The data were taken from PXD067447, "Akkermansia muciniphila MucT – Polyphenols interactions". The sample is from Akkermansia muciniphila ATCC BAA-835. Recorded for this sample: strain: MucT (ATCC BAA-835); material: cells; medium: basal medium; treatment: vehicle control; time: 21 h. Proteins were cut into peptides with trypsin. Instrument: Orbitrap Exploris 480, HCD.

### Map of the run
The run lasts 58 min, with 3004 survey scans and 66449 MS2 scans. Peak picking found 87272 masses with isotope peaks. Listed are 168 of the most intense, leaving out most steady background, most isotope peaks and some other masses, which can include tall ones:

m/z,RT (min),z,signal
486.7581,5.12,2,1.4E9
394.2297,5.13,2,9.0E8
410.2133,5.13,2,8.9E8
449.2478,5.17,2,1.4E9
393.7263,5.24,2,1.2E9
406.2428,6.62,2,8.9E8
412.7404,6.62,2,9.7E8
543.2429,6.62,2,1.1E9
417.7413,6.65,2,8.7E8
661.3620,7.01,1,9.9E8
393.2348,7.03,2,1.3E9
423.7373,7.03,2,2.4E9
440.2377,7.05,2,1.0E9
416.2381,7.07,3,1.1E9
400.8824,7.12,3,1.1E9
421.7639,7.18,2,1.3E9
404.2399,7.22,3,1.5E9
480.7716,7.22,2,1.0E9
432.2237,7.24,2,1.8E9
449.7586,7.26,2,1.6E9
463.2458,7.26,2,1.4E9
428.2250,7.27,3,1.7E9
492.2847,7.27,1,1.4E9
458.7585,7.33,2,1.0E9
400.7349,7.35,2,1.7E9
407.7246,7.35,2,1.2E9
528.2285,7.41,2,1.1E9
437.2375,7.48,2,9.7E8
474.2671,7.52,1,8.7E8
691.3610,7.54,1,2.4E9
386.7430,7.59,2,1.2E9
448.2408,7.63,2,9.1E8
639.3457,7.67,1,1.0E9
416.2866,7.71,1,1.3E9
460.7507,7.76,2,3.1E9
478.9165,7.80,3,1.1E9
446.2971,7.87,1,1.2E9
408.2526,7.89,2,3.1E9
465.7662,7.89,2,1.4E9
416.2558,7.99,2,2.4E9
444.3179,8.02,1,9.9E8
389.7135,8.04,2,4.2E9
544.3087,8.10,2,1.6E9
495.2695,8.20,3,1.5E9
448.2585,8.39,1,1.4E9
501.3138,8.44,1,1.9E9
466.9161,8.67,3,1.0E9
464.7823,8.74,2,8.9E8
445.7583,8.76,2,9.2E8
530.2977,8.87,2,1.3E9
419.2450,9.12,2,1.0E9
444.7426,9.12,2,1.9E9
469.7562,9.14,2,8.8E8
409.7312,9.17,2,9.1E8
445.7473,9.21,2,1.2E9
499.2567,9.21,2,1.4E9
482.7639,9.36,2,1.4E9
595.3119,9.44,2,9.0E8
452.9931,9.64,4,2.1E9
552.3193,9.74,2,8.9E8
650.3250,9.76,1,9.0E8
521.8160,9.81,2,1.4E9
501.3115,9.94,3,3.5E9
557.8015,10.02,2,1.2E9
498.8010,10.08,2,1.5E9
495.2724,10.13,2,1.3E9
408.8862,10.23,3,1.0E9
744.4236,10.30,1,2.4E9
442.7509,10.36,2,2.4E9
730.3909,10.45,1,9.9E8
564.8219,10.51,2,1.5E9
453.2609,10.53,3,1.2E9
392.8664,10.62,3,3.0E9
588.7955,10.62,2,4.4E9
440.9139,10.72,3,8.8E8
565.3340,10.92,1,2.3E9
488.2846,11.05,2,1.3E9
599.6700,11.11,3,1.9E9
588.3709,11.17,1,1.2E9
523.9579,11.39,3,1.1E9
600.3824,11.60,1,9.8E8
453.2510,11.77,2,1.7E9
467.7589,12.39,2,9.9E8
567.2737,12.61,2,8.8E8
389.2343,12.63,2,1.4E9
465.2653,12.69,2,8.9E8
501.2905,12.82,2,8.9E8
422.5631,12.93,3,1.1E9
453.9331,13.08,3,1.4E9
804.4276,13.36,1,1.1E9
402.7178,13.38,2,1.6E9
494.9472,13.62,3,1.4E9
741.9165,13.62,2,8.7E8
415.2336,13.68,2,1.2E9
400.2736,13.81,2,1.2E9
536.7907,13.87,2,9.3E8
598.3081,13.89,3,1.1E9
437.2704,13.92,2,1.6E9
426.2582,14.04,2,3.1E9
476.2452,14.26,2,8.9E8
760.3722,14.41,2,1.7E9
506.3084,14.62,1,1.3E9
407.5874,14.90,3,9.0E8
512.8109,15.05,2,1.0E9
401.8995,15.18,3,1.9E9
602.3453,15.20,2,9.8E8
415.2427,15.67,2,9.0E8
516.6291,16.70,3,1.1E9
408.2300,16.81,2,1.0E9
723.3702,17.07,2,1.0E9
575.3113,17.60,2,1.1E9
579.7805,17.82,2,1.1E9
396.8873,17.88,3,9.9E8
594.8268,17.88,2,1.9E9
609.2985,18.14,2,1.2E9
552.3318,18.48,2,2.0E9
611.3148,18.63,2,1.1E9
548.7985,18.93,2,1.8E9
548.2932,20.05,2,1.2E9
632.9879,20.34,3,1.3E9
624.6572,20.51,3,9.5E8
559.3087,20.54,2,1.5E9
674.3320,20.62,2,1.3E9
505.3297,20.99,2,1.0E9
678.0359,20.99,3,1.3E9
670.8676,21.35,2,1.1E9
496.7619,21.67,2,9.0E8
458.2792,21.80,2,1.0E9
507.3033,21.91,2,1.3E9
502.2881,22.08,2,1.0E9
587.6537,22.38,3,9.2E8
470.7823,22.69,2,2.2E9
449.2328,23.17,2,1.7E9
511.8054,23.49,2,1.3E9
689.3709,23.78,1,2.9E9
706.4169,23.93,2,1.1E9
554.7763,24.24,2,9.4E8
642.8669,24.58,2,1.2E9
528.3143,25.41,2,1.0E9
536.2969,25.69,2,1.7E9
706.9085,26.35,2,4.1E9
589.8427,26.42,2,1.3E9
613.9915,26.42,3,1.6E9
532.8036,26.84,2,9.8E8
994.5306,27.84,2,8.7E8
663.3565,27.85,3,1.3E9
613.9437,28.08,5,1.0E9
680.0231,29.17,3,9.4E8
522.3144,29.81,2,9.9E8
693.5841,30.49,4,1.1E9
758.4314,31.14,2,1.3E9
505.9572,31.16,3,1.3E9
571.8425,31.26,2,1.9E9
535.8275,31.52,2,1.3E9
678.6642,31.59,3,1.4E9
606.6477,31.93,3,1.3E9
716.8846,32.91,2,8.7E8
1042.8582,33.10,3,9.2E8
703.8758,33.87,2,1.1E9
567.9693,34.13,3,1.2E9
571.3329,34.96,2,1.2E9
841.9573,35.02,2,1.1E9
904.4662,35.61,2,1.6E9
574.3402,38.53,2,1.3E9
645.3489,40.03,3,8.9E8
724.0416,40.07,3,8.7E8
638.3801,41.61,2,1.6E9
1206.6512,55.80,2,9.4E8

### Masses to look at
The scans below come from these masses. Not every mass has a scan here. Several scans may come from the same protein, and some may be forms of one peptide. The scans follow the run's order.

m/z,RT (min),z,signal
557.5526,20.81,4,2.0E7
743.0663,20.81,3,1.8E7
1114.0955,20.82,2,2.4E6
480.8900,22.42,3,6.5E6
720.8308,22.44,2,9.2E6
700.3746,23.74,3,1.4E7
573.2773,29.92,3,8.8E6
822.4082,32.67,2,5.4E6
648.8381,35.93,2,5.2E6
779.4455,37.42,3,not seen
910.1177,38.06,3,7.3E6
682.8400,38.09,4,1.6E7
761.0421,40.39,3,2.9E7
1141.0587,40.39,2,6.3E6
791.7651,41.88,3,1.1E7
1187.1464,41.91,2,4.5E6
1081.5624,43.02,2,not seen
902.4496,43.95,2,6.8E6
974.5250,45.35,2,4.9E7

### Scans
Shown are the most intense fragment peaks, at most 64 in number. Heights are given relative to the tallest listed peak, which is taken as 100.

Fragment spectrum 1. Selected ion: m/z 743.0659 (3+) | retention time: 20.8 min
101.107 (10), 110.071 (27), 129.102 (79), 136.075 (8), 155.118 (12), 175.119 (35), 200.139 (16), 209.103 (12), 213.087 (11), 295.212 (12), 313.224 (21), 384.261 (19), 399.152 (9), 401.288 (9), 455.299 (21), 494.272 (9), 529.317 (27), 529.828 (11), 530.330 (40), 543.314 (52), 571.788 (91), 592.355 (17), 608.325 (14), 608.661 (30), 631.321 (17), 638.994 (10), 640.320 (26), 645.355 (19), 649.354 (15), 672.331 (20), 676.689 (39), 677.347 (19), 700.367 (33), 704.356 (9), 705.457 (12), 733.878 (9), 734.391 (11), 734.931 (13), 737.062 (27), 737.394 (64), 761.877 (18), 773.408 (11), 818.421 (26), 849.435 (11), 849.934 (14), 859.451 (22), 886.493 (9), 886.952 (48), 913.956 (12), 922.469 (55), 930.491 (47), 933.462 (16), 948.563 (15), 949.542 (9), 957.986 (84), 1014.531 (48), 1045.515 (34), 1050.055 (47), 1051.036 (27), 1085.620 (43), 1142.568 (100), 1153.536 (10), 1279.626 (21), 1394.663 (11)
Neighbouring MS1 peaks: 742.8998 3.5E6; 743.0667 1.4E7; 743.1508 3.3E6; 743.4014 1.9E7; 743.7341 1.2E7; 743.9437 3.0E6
Explained peaks:
* 1142.568 = y10
* 571.788 = y10^2
* 957.986 = y17^2
* 737.394 = parent-NH3^3
* 922.469 = y16^2
* 543.314 = b10^2
* 886.952 = y15^2
* 1014.531 = y18^2
* 930.491 = y8
* 1050.055 = y19^2
* 1085.620 = b10
* 530.330 = y4
* 676.689 = y18^3
* 175.119 = y1
* 1045.515 = y9
* 700.367 = y19^3
* 737.062 = parent-H2O^3
* 110.071 = H immonium
* 640.320 = y11^2
* 818.421 = y14^2
* 859.451 = y7
* 1279.626 = y11
* 313.224 = b3
* 455.299 = b5
* 645.355 = y5
* 384.261 = b4
* 761.877 = y13^2
* 592.355 = b6
* 200.139 = b2
* 649.354 = b12^2
* 948.563 = b9
* 849.934 = b16^2 iso1
* 913.956 = b17^2
* 209.103 = AH internal
* 295.212 = b3-H2O
* 849.435 = b16^2
* 1394.663 = y12
* 213.087 = PD internal
* 638.994 = y17^3
* 101.107 = a1
* 494.272 = HLKD internal
* 733.878 = b14-NH3^2
* 401.288 = y3
* 399.152 = PDAD internal
Proposed peptide: KAIAAHLKDHPDADVDELIR (firm, 99%)
From: Holliday junction branch migration complex subunit RuvA (ruvA, B2UKW6)

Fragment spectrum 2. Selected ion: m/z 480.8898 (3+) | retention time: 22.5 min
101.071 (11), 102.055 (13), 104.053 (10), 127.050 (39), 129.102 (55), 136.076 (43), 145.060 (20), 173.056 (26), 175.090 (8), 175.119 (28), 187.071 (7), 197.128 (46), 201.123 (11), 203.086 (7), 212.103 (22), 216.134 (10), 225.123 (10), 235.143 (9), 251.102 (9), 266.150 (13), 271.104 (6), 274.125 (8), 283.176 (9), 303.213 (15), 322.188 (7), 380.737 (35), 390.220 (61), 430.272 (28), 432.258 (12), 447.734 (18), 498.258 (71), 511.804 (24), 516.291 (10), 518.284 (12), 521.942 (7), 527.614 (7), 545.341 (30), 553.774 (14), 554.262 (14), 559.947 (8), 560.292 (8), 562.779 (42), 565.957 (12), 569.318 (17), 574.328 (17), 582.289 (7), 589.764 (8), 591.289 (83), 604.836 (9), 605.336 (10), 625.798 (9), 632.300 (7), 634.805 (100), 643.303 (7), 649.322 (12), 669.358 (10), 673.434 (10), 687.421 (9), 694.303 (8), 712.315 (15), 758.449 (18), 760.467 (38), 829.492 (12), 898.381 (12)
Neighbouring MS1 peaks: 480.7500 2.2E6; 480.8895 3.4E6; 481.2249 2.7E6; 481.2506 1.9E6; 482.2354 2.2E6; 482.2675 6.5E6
Explained peaks:
* 634.805 = y11^2
* 591.289 = y10^2
* 498.258 = y8^2
* 390.220 = y6^2
* 562.779 = y9^2
* 175.119 = y1
* 173.056 = b2
* 145.060 = a2
* 447.734 = y7^2
* 553.774 = y9-H2O^2
* 554.262 = y9-NH3^2
* 102.055 = E immonium
* 518.284 = y4-NH3
* 649.322 = y5-NH3
* 104.053 = M immonium
* 625.798 = y11-H2O^2
* 187.071 = GE internal
* 582.289 = y10-H2O^2
Proposed peptide: GDSGETDLMFGRR (firm, 99%)
From: Corrinoid adenosyltransferase (Amuc_0913, B2UQL0)

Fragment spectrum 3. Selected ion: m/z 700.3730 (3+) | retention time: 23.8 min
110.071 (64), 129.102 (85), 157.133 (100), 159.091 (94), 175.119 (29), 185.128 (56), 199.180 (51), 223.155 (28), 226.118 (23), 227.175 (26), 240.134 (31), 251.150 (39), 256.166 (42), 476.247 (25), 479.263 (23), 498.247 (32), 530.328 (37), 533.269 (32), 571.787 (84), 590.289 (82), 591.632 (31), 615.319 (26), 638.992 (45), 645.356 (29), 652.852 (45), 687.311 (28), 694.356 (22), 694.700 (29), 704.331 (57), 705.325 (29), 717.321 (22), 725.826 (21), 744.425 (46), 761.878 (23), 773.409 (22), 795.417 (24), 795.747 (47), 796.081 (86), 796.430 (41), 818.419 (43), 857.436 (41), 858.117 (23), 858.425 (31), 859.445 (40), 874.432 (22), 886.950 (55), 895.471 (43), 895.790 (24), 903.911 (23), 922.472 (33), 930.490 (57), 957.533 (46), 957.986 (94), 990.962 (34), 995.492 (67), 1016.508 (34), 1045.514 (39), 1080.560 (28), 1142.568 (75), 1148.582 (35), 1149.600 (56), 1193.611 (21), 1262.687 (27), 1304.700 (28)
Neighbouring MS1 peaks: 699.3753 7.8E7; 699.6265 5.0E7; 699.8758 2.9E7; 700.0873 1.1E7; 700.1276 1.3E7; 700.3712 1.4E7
Against scan 1, this peptide measures about 128.08 Da lighter. Shared peaks include that scan's y10, y10^2, y13^2, y14^2, y15^2, y16^2, y17^2 and y17^3. Shifted by that mass, divided by the ion's charge: scan 1's b10 to 957.533 (b9 here), b10^2 to 479.263 (b9^2 here).
Explained peaks:
* 157.133 = a2
* 957.986 = y17^2
* 571.787 = y10^2
* 1142.568 = y10
* 110.071 = H immonium
* 930.490 = y8
* 185.128 = b2
* 886.950 = y15^2
* 957.533 = b9
* 744.425 = y6
* 638.992 = y17^3
* 818.419 = y14^2
* 256.166 = b3
* 859.445 = y7
* 1045.514 = y9
* 530.328 = y4
* 922.472 = y16^2
* 175.119 = y1
* 645.356 = y5
* 479.263 = b9^2
* 761.878 = y13^2
* 694.356 = parent-H2O^3
Proposed peptide: AIAAHLKDHPDADVDELIR (good, 90%)
From: Holliday junction branch migration complex subunit RuvA (ruvA, B2UKW6)
Likely interfering peptide: WGGSEKGHVNYPHWSTVGLNGGGGGTGK/4 at m/z 699.84, with y6 476.247, y7 533.269, y8 590.289, y9 704.331, y11 874.432

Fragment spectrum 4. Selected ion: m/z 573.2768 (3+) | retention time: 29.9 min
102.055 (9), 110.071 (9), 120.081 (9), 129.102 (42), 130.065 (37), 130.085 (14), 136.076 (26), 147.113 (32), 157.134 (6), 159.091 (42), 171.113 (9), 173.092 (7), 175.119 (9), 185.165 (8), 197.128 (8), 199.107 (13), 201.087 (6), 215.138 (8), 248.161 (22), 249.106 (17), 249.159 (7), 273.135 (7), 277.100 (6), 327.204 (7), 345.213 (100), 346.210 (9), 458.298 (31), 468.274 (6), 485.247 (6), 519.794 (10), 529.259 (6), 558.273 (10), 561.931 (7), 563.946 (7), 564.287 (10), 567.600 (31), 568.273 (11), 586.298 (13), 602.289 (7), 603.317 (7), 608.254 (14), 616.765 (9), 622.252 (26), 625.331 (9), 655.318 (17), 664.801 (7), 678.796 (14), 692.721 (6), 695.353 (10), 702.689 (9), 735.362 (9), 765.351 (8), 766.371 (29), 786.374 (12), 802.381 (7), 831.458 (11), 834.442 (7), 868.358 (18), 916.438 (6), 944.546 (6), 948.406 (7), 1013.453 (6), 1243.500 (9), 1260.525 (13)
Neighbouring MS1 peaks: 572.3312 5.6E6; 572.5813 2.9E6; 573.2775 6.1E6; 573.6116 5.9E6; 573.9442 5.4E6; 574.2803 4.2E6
Explained peaks: -
Proposed peptide: none found

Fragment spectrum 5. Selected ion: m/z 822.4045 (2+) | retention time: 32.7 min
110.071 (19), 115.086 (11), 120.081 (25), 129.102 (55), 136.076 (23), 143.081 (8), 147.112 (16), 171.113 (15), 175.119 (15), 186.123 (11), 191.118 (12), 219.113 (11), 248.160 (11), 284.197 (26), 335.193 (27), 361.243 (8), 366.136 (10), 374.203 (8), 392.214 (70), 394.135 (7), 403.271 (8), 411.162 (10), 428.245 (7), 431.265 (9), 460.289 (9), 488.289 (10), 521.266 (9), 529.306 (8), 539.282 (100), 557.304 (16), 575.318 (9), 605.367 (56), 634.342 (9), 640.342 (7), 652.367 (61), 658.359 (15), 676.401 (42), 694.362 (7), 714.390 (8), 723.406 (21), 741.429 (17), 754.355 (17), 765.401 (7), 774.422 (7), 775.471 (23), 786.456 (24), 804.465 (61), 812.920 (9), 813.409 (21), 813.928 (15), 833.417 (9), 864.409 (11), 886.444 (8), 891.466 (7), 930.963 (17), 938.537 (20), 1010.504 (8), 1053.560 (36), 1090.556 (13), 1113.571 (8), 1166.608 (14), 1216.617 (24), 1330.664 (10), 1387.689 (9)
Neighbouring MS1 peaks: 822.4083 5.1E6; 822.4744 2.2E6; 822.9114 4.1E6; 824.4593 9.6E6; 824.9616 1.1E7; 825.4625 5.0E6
Explained peaks:
* 605.367 = y5
* 129.102 = y1-H2O
* 676.401 = y6
* 1053.560 = y9
* 120.081 = F immonium
* 1216.617 = y10
* 136.076 = Y immonium
* 775.471 = y7
* 813.409 = parent-H2O^2
* 938.537 = y8
* 147.112 = y1
* 115.086 = a2
* 411.162 = b5-NH3
* 1330.664 = y11
* 1387.689 = y12
* 361.243 = y3
* 143.081 = b2
Proposed peptide: AANGNYDYVAPFTIK (firm, 99%)
From: DUF4870 domain-containing protein (Amuc_2134, B2UPR5)

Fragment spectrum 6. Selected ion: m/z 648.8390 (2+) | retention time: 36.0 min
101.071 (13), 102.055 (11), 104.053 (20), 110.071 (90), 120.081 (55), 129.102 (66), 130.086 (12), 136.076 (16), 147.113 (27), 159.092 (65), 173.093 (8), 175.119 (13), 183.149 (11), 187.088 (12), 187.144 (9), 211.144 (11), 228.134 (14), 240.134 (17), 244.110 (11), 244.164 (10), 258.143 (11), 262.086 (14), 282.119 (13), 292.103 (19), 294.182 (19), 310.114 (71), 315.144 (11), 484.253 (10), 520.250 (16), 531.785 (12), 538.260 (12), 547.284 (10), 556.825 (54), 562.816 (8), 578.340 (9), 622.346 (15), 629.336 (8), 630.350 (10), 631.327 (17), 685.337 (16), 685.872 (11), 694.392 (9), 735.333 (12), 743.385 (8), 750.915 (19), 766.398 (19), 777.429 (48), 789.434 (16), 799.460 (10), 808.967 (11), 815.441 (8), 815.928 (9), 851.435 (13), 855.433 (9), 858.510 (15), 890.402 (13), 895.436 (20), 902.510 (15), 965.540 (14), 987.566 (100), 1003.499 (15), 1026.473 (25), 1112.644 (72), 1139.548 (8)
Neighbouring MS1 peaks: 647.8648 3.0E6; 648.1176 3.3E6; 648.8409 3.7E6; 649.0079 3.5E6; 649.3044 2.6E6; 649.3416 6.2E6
Explained peaks:
* 987.566 = y8
* 110.071 = H immonium
* 310.114 = b3
* 129.102 = y1-H2O
* 159.092 = W immonium
* 120.081 = F immonium
* 777.429 = y6
* 147.113 = y1
* 292.103 = b3-H2O
* 294.182 = y2
* 631.327 = PSWLF internal
* 520.250 = b5
* 1003.499 = b9
* 282.119 = a3
* 130.086 = y1-NH3
* 183.149 = PL-CO internal
* 211.144 = PL internal
* 484.253 = LPSW internal
* 694.392 = PLPSWL internal
* 562.816 = y9^2
Proposed peptide: DGHPLPSWLFK (firm, 99%)
From: Uncharacterized protein (Amuc_0843, B2UQE1)
Likely interfering peptide: AGWEGSLMPLINKETAAR/3 at m/z 648.68, with y1 175.119, b3 315.144, y5 547.284, y8 902.510, y10 1112.644

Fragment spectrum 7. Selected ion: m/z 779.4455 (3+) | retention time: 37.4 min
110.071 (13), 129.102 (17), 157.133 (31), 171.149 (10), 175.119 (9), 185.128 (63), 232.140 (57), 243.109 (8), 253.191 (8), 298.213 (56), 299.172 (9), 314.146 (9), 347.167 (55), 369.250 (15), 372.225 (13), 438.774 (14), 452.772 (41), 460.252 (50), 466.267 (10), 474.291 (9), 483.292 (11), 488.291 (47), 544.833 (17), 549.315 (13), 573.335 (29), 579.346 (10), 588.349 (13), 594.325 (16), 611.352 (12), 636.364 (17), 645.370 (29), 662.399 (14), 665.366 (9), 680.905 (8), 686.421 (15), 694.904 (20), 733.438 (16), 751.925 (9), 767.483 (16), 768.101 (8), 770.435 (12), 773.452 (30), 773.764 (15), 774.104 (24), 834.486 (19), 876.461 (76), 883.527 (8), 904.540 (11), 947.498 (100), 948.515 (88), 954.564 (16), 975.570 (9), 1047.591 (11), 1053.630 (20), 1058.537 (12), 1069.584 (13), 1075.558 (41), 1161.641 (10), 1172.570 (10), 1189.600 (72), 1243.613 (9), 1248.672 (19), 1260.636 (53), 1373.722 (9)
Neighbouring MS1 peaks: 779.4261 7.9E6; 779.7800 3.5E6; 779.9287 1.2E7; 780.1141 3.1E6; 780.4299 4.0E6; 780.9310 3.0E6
Explained peaks:
* 488.291 = b9^2
* 452.772 = b8^2
* 645.370 = b12^2
* 774.104 = parent-NH3^3 iso1
* 694.904 = b13^2
* 1248.672 = y11
* 834.486 = y7
* 544.833 = b10^2
* 636.364 = b12-H2O^2
* 733.438 = y6
* 767.483 = b7
* 773.764 = parent-NH3^3
* 662.399 = y5
* 549.315 = y4
* 588.349 = b11^2
* 110.071 = H immonium
* 1047.591 = y9
* 904.540 = b8
* 579.346 = b11-H2O^2
* 171.149 = a2
* 1161.641 = y10
* 175.119 = y1
* 975.570 = b9
* 751.925 = b14^2
Proposed peptide: VVALRLDHALSNVNTALFLNR (firm, 99%)
From: Corrinoid adenosyltransferase (Amuc_0913, B2UQL0)

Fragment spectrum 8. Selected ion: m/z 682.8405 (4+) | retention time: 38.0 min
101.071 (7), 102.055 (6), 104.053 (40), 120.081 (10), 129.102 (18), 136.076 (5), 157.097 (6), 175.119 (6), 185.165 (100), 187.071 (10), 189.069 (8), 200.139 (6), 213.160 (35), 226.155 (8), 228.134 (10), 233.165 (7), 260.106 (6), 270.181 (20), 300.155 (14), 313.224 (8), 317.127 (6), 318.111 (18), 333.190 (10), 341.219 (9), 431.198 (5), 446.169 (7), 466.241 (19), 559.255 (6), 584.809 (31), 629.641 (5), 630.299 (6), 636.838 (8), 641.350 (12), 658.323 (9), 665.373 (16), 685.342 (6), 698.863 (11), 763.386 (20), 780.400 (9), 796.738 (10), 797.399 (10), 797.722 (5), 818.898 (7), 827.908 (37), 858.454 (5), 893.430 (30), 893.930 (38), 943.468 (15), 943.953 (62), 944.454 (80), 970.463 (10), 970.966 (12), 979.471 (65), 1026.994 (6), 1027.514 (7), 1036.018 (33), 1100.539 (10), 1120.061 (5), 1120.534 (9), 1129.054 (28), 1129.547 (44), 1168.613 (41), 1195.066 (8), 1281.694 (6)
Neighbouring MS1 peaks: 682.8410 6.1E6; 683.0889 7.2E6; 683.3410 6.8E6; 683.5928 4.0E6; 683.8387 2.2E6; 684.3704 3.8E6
Explained peaks:
* 185.165 = a2
* 944.454 = y16^2 iso1
* 979.471 = y17^2
* 943.953 = y16^2
* 1129.547 = y20^2 iso1
* 1168.613 = y10
* 104.053 = M immonium
* 827.908 = y14^2
* 213.160 = b2
* 1036.018 = y18^2
* 584.809 = y10^2
* 1129.054 = y20^2
* 763.386 = y13^2
* 270.181 = b3
* 466.241 = y4
* 129.102 = VG-CO internal
* 318.111 = MGE internal
* 665.373 = y6
* 943.468 = y8
* 300.155 = GEL internal
* 641.350 = y11^2
* 970.966 = y17-NH3^2
* 698.863 = y12^2
* 228.134 = VGA internal
* 1100.539 = y19^2
* 333.190 = y6^2
* 970.463 = y17-H2O^2
* 187.071 = GE internal
* 341.219 = b4
* 780.400 = y7
* 1120.534 = y20-NH3^2
* 658.323 = b7
* 313.224 = a4
* 226.155 = PK internal
* 189.069 = MG internal
* 818.898 = y14-H2O^2
* 260.106 = GAM internal
* 157.097 = VG internal
* 200.139 = AK internal
* 102.055 = E immonium
* 175.119 = y1
* 317.127 = GAMG internal
* 1281.694 = y11
* 136.076 = Y immonium
* 629.641 = y16^3
* 431.198 = MGEL internal
Proposed peptide: LVGAMGELATMEEDLPKYDAKGYAR (firm, 99%)
From: Corrinoid adenosyltransferase (Amuc_0913, B2UQL0)

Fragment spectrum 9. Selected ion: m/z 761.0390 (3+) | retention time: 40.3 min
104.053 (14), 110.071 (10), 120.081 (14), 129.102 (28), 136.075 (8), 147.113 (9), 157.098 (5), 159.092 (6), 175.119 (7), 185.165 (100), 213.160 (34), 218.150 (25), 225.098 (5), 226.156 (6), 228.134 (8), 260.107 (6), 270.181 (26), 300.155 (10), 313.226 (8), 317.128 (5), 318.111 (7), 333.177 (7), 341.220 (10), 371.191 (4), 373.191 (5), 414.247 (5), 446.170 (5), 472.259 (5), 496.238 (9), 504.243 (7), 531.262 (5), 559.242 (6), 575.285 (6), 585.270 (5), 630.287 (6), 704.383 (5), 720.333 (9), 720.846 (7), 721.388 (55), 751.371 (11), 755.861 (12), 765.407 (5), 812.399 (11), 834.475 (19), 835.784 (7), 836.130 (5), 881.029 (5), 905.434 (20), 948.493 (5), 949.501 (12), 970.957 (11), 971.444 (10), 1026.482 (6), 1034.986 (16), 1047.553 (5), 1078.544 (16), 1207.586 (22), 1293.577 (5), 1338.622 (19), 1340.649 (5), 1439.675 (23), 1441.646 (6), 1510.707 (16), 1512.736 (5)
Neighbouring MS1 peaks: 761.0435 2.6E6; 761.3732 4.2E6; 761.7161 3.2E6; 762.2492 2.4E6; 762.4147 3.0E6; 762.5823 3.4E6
Relative to scan 8, the neutral mass is about 447.24 Da lighter. The peaks in common include that scan's b2, b3 and b4. Shifted by that mass, divided by the ion's charge: scan 8's y8 to 496.238 (y4 here), y10 to 721.388 (y6 here), y11 to 834.475 (y7 here), y16^2 to 720.333 (y12^2 here), y17^2 to 755.861 (y13^2 here).
Explained peaks:
* 185.165 = a2
* 721.388 = y6
* 213.160 = b2
* 129.102 = y1-H2O
* 270.181 = b3
* 218.150 = y2
* 1439.675 = y12
* 1207.586 = y10
* 905.434 = y16^2
* 834.475 = y7
* 1338.622 = y11
* 1034.986 = y19^2
* 1078.544 = y9
* 1510.707 = y13
* 104.053 = M immonium
* 755.861 = y13^2
* 949.501 = y8
* 812.399 = y14^2
* 970.957 = y17^2
* 341.220 = b4
* 300.155 = GEL internal
* 720.333 = y12^2
* 147.113 = y1
* 496.238 = y4
* 228.134 = VGA internal
* 136.075 = Y immonium
* 313.226 = a4
* 333.177 = y3
* 318.111 = MGE internal
* 504.243 = PKYD internal
* 575.285 = PKYDA internal
* 1026.482 = y19-NH3^2
* 226.156 = PK internal
* 260.107 = GAM internal
* 531.262 = y9-NH3^2
* 157.098 = VG internal
* 317.128 = GAMG internal
* 472.259 = b5
* 371.191 = GELA internal
Proposed peptide: LVGAMGELATMEEDLPKYDAK (firm, 99%)
From: Corrinoid adenosyltransferase (Amuc_0913, B2UQL0)

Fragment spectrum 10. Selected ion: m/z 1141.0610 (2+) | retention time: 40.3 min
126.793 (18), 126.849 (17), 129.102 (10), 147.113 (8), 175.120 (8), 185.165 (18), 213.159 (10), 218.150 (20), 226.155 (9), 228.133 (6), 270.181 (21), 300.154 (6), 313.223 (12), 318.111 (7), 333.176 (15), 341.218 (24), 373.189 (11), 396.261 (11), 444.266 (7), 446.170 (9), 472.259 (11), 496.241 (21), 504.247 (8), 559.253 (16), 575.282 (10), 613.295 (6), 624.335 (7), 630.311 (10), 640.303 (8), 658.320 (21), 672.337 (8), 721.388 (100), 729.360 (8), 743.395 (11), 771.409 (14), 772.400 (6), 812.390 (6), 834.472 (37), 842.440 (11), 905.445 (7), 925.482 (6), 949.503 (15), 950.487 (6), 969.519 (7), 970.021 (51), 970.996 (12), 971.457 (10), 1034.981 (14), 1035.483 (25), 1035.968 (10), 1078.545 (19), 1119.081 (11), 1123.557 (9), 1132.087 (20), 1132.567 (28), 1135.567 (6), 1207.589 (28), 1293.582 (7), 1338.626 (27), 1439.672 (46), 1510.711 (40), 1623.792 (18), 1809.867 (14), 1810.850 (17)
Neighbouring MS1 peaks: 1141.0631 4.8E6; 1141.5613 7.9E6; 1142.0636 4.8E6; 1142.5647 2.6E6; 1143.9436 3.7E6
Same neutral mass as scan 9, at another charge and at about the same time. Shared peaks include that scan's y7, y8, y9, y10, y11, y12, y13 and y19^2.
Explained peaks:
* 721.388 = y6
* 1439.672 = y12
* 1510.711 = y13
* 834.472 = y7
* 1207.589 = y10
* 1338.626 = y11
* 1035.483 = y19^2 iso1
* 341.218 = b4
* 658.320 = b7
* 270.181 = b3
* 496.241 = y4
* 218.150 = y2
* 1078.545 = y9
* 1623.792 = y14
* 185.165 = a2
* 949.503 = y8
* 333.176 = y3
* 771.409 = b8
* 1034.981 = y19^2
* 1809.867 = y16
* 313.223 = a4
* 842.440 = b9
* 472.259 = b5
* 213.159 = b2
* 575.282 = PKYDA internal
* 129.102 = y1-H2O
* 226.155 = PK internal
* 504.247 = PKYD internal
* 147.113 = y1
* 444.266 = a5
* 318.111 = MGE internal
* 624.335 = y5
* 228.133 = VGA internal
* 925.482 = b10-H2O
* 300.154 = GEL internal
Proposed peptide: LVGAMGELATMEEDLPKYDAK (firm, 99%)
From: Corrinoid adenosyltransferase (Amuc_0913, B2UQL0)

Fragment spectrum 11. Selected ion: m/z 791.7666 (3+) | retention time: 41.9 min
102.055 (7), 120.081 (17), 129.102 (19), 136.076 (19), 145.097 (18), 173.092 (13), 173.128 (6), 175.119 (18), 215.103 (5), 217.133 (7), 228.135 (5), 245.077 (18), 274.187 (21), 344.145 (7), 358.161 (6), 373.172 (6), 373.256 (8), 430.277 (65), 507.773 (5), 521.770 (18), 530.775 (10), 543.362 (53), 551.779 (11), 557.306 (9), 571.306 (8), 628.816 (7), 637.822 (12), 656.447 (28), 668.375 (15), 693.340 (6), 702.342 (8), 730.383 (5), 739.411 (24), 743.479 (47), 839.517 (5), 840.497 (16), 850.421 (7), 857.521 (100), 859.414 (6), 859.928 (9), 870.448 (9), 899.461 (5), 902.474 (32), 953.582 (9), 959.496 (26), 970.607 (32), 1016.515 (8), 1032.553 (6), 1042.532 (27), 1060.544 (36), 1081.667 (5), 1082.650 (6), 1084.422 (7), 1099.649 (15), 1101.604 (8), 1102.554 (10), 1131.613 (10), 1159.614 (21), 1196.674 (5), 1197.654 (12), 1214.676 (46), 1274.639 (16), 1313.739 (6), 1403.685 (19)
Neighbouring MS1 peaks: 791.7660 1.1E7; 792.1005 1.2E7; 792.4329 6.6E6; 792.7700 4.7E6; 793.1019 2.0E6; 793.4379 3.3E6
Explained peaks:
* 857.521 = y8
* 430.277 = y4
* 543.362 = y5
* 743.479 = y7
* 1214.676 = y11
* 1060.544 = b10
* 902.474 = b8
* 970.607 = y9
* 656.447 = y6
* 1042.532 = b10-H2O
* 959.496 = b9
* 739.411 = b7
* 274.187 = y2
* 1159.614 = b11
* 1403.685 = b13
* 136.076 = Y immonium
* 145.097 = a2
* 245.077 = DE internal
* 175.119 = y1
* 521.770 = b10-H2O^2
* 840.497 = y8-NH3
* 1274.639 = b12
* 1099.649 = y10
* 668.375 = b6
* 173.092 = b2
* 1197.654 = y11-NH3
* 637.822 = b12^2
* 530.775 = b10^2
* 1131.613 = a11
* 953.582 = y9-NH3
* 702.342 = b13^2
* 571.306 = b11-H2O^2
* 373.256 = y3
* 850.421 = b16-H2O^2
* 344.145 = VDE internal
* 628.816 = b12-H2O^2
* 102.055 = E immonium
* 373.172 = GTVD internal
* 358.161 = DEL internal
* 1313.739 = y12
* 693.340 = b13-H2O^2
* 1032.553 = a10
* 839.517 = y8-H2O
* 215.103 = VD internal
* 1196.674 = y11-H2O
* 228.135 = LN internal
Proposed peptide: TAPRIEAYGTVDELNSLIGVVR (firm, 99%)
From: Corrinoid adenosyltransferase (Amuc_0913, B2UQL0)

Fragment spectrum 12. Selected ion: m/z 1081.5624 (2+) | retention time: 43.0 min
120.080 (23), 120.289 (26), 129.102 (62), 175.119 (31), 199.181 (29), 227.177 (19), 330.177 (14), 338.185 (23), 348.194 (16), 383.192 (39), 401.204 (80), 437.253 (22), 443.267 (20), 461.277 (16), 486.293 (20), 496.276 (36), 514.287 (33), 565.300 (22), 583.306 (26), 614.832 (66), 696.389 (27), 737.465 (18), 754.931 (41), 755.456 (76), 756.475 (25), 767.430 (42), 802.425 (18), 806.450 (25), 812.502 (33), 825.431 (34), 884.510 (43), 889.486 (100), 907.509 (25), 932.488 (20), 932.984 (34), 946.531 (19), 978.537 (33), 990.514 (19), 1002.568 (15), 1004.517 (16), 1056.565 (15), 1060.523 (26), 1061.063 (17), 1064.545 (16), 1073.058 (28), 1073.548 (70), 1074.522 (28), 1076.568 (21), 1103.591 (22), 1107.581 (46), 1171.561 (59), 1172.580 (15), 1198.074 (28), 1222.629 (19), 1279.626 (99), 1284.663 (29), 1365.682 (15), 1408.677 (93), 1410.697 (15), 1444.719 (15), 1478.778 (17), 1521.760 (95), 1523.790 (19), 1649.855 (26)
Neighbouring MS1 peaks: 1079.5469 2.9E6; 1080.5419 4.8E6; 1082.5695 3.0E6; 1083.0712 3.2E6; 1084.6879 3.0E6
Explained peaks: -
Proposed peptide: unassigned
Several fragments fit a peptide of similar m/z: AIDTLKLEGDEATGAQIVYR/2 at m/z 1082.07, with y1 175.119, y2 338.185, b4 401.204, y3 437.253, b5 514.287, y7 806.450, b8 884.510, y9 978.537, y10 1107.581, y12 1279.626, y13 1408.677, y14 1521.760, y15 1649.855

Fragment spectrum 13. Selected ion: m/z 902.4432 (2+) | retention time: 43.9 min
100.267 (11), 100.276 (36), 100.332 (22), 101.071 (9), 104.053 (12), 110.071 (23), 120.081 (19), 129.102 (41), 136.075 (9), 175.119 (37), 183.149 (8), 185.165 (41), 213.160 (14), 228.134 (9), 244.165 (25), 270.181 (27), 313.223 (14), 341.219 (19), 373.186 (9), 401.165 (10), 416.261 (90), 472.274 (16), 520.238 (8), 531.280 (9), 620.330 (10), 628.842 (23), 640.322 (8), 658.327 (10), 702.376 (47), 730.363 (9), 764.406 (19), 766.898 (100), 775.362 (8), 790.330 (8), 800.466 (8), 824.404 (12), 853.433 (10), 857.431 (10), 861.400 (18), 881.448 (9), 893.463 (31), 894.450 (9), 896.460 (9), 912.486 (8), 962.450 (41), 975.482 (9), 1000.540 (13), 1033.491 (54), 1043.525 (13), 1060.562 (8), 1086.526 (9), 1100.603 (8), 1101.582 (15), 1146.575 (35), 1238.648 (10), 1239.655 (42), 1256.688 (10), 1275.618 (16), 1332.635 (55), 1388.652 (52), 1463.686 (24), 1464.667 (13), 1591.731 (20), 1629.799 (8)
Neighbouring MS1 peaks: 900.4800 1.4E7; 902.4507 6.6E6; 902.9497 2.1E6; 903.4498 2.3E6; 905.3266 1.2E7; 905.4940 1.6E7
Against scan 9, the neutral mass is about 477.22 Da lighter. The peaks in common include that scan's b2, b3 and b4. Shifted by that mass: scan 9's y6 to 244.165 (y2 here), y8 to 472.274 (y4 here), y10 to 730.363 (y6 here), y11 to 861.400 (y7 here), y12 to 962.450 (y8 here).
Explained peaks:
* 1332.635 = b13
* 1033.491 = y9
* 185.165 = a2
* 962.450 = y8
* 129.102 = y1-H2O
* 1146.575 = y10
* 270.181 = b3
* 244.165 = y2
* 1463.686 = y13
* 1591.731 = y15
* 341.219 = b4
* 861.400 = y7
* 472.274 = y4
* 1275.618 = y11
* 313.223 = a4
* 213.160 = b2
* 104.053 = M immonium
* 658.327 = b7
* 228.134 = VGA internal
* 730.363 = y6
* 640.322 = b7-H2O
Proposed peptide: LVGAMGELATMEEDLPK (good, 90%)
From: Corrinoid adenosyltransferase (Amuc_0913, B2UQL0)

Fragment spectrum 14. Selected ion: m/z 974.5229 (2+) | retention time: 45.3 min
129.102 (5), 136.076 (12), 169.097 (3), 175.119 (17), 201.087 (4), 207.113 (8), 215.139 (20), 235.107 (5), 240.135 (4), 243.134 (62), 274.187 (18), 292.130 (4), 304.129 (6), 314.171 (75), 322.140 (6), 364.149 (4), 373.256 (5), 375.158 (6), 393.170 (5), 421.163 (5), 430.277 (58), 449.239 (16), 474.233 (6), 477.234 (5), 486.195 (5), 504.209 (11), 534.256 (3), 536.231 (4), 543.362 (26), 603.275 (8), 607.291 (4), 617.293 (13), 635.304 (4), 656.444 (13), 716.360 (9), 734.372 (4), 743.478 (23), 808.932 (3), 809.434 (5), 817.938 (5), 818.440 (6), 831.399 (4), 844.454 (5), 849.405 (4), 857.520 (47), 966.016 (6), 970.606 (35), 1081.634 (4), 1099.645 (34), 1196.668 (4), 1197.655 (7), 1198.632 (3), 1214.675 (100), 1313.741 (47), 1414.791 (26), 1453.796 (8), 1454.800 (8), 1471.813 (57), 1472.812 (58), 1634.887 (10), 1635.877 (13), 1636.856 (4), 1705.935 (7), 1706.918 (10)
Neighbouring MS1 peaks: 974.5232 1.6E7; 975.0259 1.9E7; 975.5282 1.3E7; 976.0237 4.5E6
Compared with scan 11, the neutral mass is about 425.25 Da lighter. Shared peaks include scan 11's y5, y6, y7, y8, y9, y10, y11 and y12. Moved by the same mass: that scan's b6 to 243.134 (b2 here), b7 to 314.171 (b3 here), b8 to 477.234 (b4 here), b9 to 534.256 (b5 here), b10 to 635.304 (b6 here).
Explained peaks:
* 1214.675 = y11
* 314.171 = b3
* 243.134 = b2
* 1472.812 = y14 iso1
* 430.277 = y4
* 1471.813 = y14
* 857.520 = y8
* 1313.741 = y12
* 970.606 = y9
* 1099.645 = y10
* 543.362 = y5
* 1414.791 = y13
* 743.478 = y7
* 215.139 = a2
* 274.187 = y2
* 175.119 = y1
* 449.239 = a4
* 617.293 = b6-H2O
* 1635.877 = y15 iso1
* 656.444 = y6
* 136.076 = Y immonium
* 1634.887 = y15
* 716.360 = b7-H2O
* 1454.800 = y14-H2O iso1
* 1453.796 = y14-H2O
* 207.113 = AY-CO internal
* 1197.655 = y11-NH3
* 818.440 = y15^2 iso1
* 304.129 = YGT-H2O internal
* 966.016 = parent-NH3^2
* 322.140 = YGT internal
* 235.107 = AY internal
* 809.434 = y15-NH3^2
* 477.234 = b4
* 844.454 = y16-H2O^2
* 817.938 = y15^2
* 373.256 = y3
* 635.304 = b6
* 292.130 = AYG internal
* 1081.634 = y10-H2O
* 849.405 = b8
* 734.372 = b7
* 1196.668 = y11-H2O
* 364.149 = EAY internal
* 201.087 = EA internal
* 808.932 = y15-H2O^2
* 534.256 = b5
Proposed peptide: IEAYGTVDELNSLIGVVR (firm, 99%)
From: Corrinoid adenosyltransferase (Amuc_0913, B2UQL0)

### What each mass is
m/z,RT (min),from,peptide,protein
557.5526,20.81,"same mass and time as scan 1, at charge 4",KAIAAHLKDHPDADVDELIR,ruvA
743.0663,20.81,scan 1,KAIAAHLKDHPDADVDELIR,ruvA
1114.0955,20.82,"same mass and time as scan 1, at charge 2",KAIAAHLKDHPDADVDELIR,ruvA
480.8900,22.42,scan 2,GDSGETDLMFGRR,Corrinoid adenosyltransferase (B2UQL0)
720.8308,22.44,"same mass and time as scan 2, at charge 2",GDSGETDLMFGRR,Corrinoid adenosyltransferase (B2UQL0)
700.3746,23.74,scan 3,AIAAHLKDHPDADVDELIR,ruvA
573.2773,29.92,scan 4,no label,-
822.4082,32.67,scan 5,AANGNYDYVAPFTIK,DUF4870 domain-containing protein (B2UPR5)
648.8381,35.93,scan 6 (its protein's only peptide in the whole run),DGHPLPSWLFK,Uncharacterized protein (B2UQE1) (rests on one peptide)
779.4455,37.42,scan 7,VVALRLDHALSNVNTALFLNR,Corrinoid adenosyltransferase (B2UQL0)
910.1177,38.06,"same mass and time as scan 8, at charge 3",LVGAMGELATMEEDLPKYDAKGYAR,Corrinoid adenosyltransferase (B2UQL0)
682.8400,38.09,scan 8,LVGAMGELATMEEDLPKYDAKGYAR,Corrinoid adenosyltransferase (B2UQL0)
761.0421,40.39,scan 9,LVGAMGELATMEEDLPKYDAK,Corrinoid adenosyltransferase (B2UQL0)
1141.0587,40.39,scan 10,LVGAMGELATMEEDLPKYDAK,Corrinoid adenosyltransferase (B2UQL0)
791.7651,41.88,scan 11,TAPRIEAYGTVDELNSLIGVVR,Corrinoid adenosyltransferase (B2UQL0)
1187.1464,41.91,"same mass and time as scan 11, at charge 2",TAPRIEAYGTVDELNSLIGVVR,Corrinoid adenosyltransferase (B2UQL0)
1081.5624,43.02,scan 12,no label,-
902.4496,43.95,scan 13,LVGAMGELATMEEDLPK,Corrinoid adenosyltransferase (B2UQL0)
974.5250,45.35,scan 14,IEAYGTVDELNSLIGVVR,Corrinoid adenosyltransferase (B2UQL0)

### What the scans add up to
- Scans 1 and 3: 2 peptides of Holliday junction branch migration complex subunit RuvA (ruvA, B2UKW6). These scans cover residues 194-213 of its 220 residues.
- Scans 2, 7, 8, 9, 10, 11, 13 and 14: 7 peptides of Corrinoid adenosyltransferase (Amuc_0913, B2UQL0). These scans cover residues 8-20, 24-45, 64-88 and 143-163 of its 185 residues.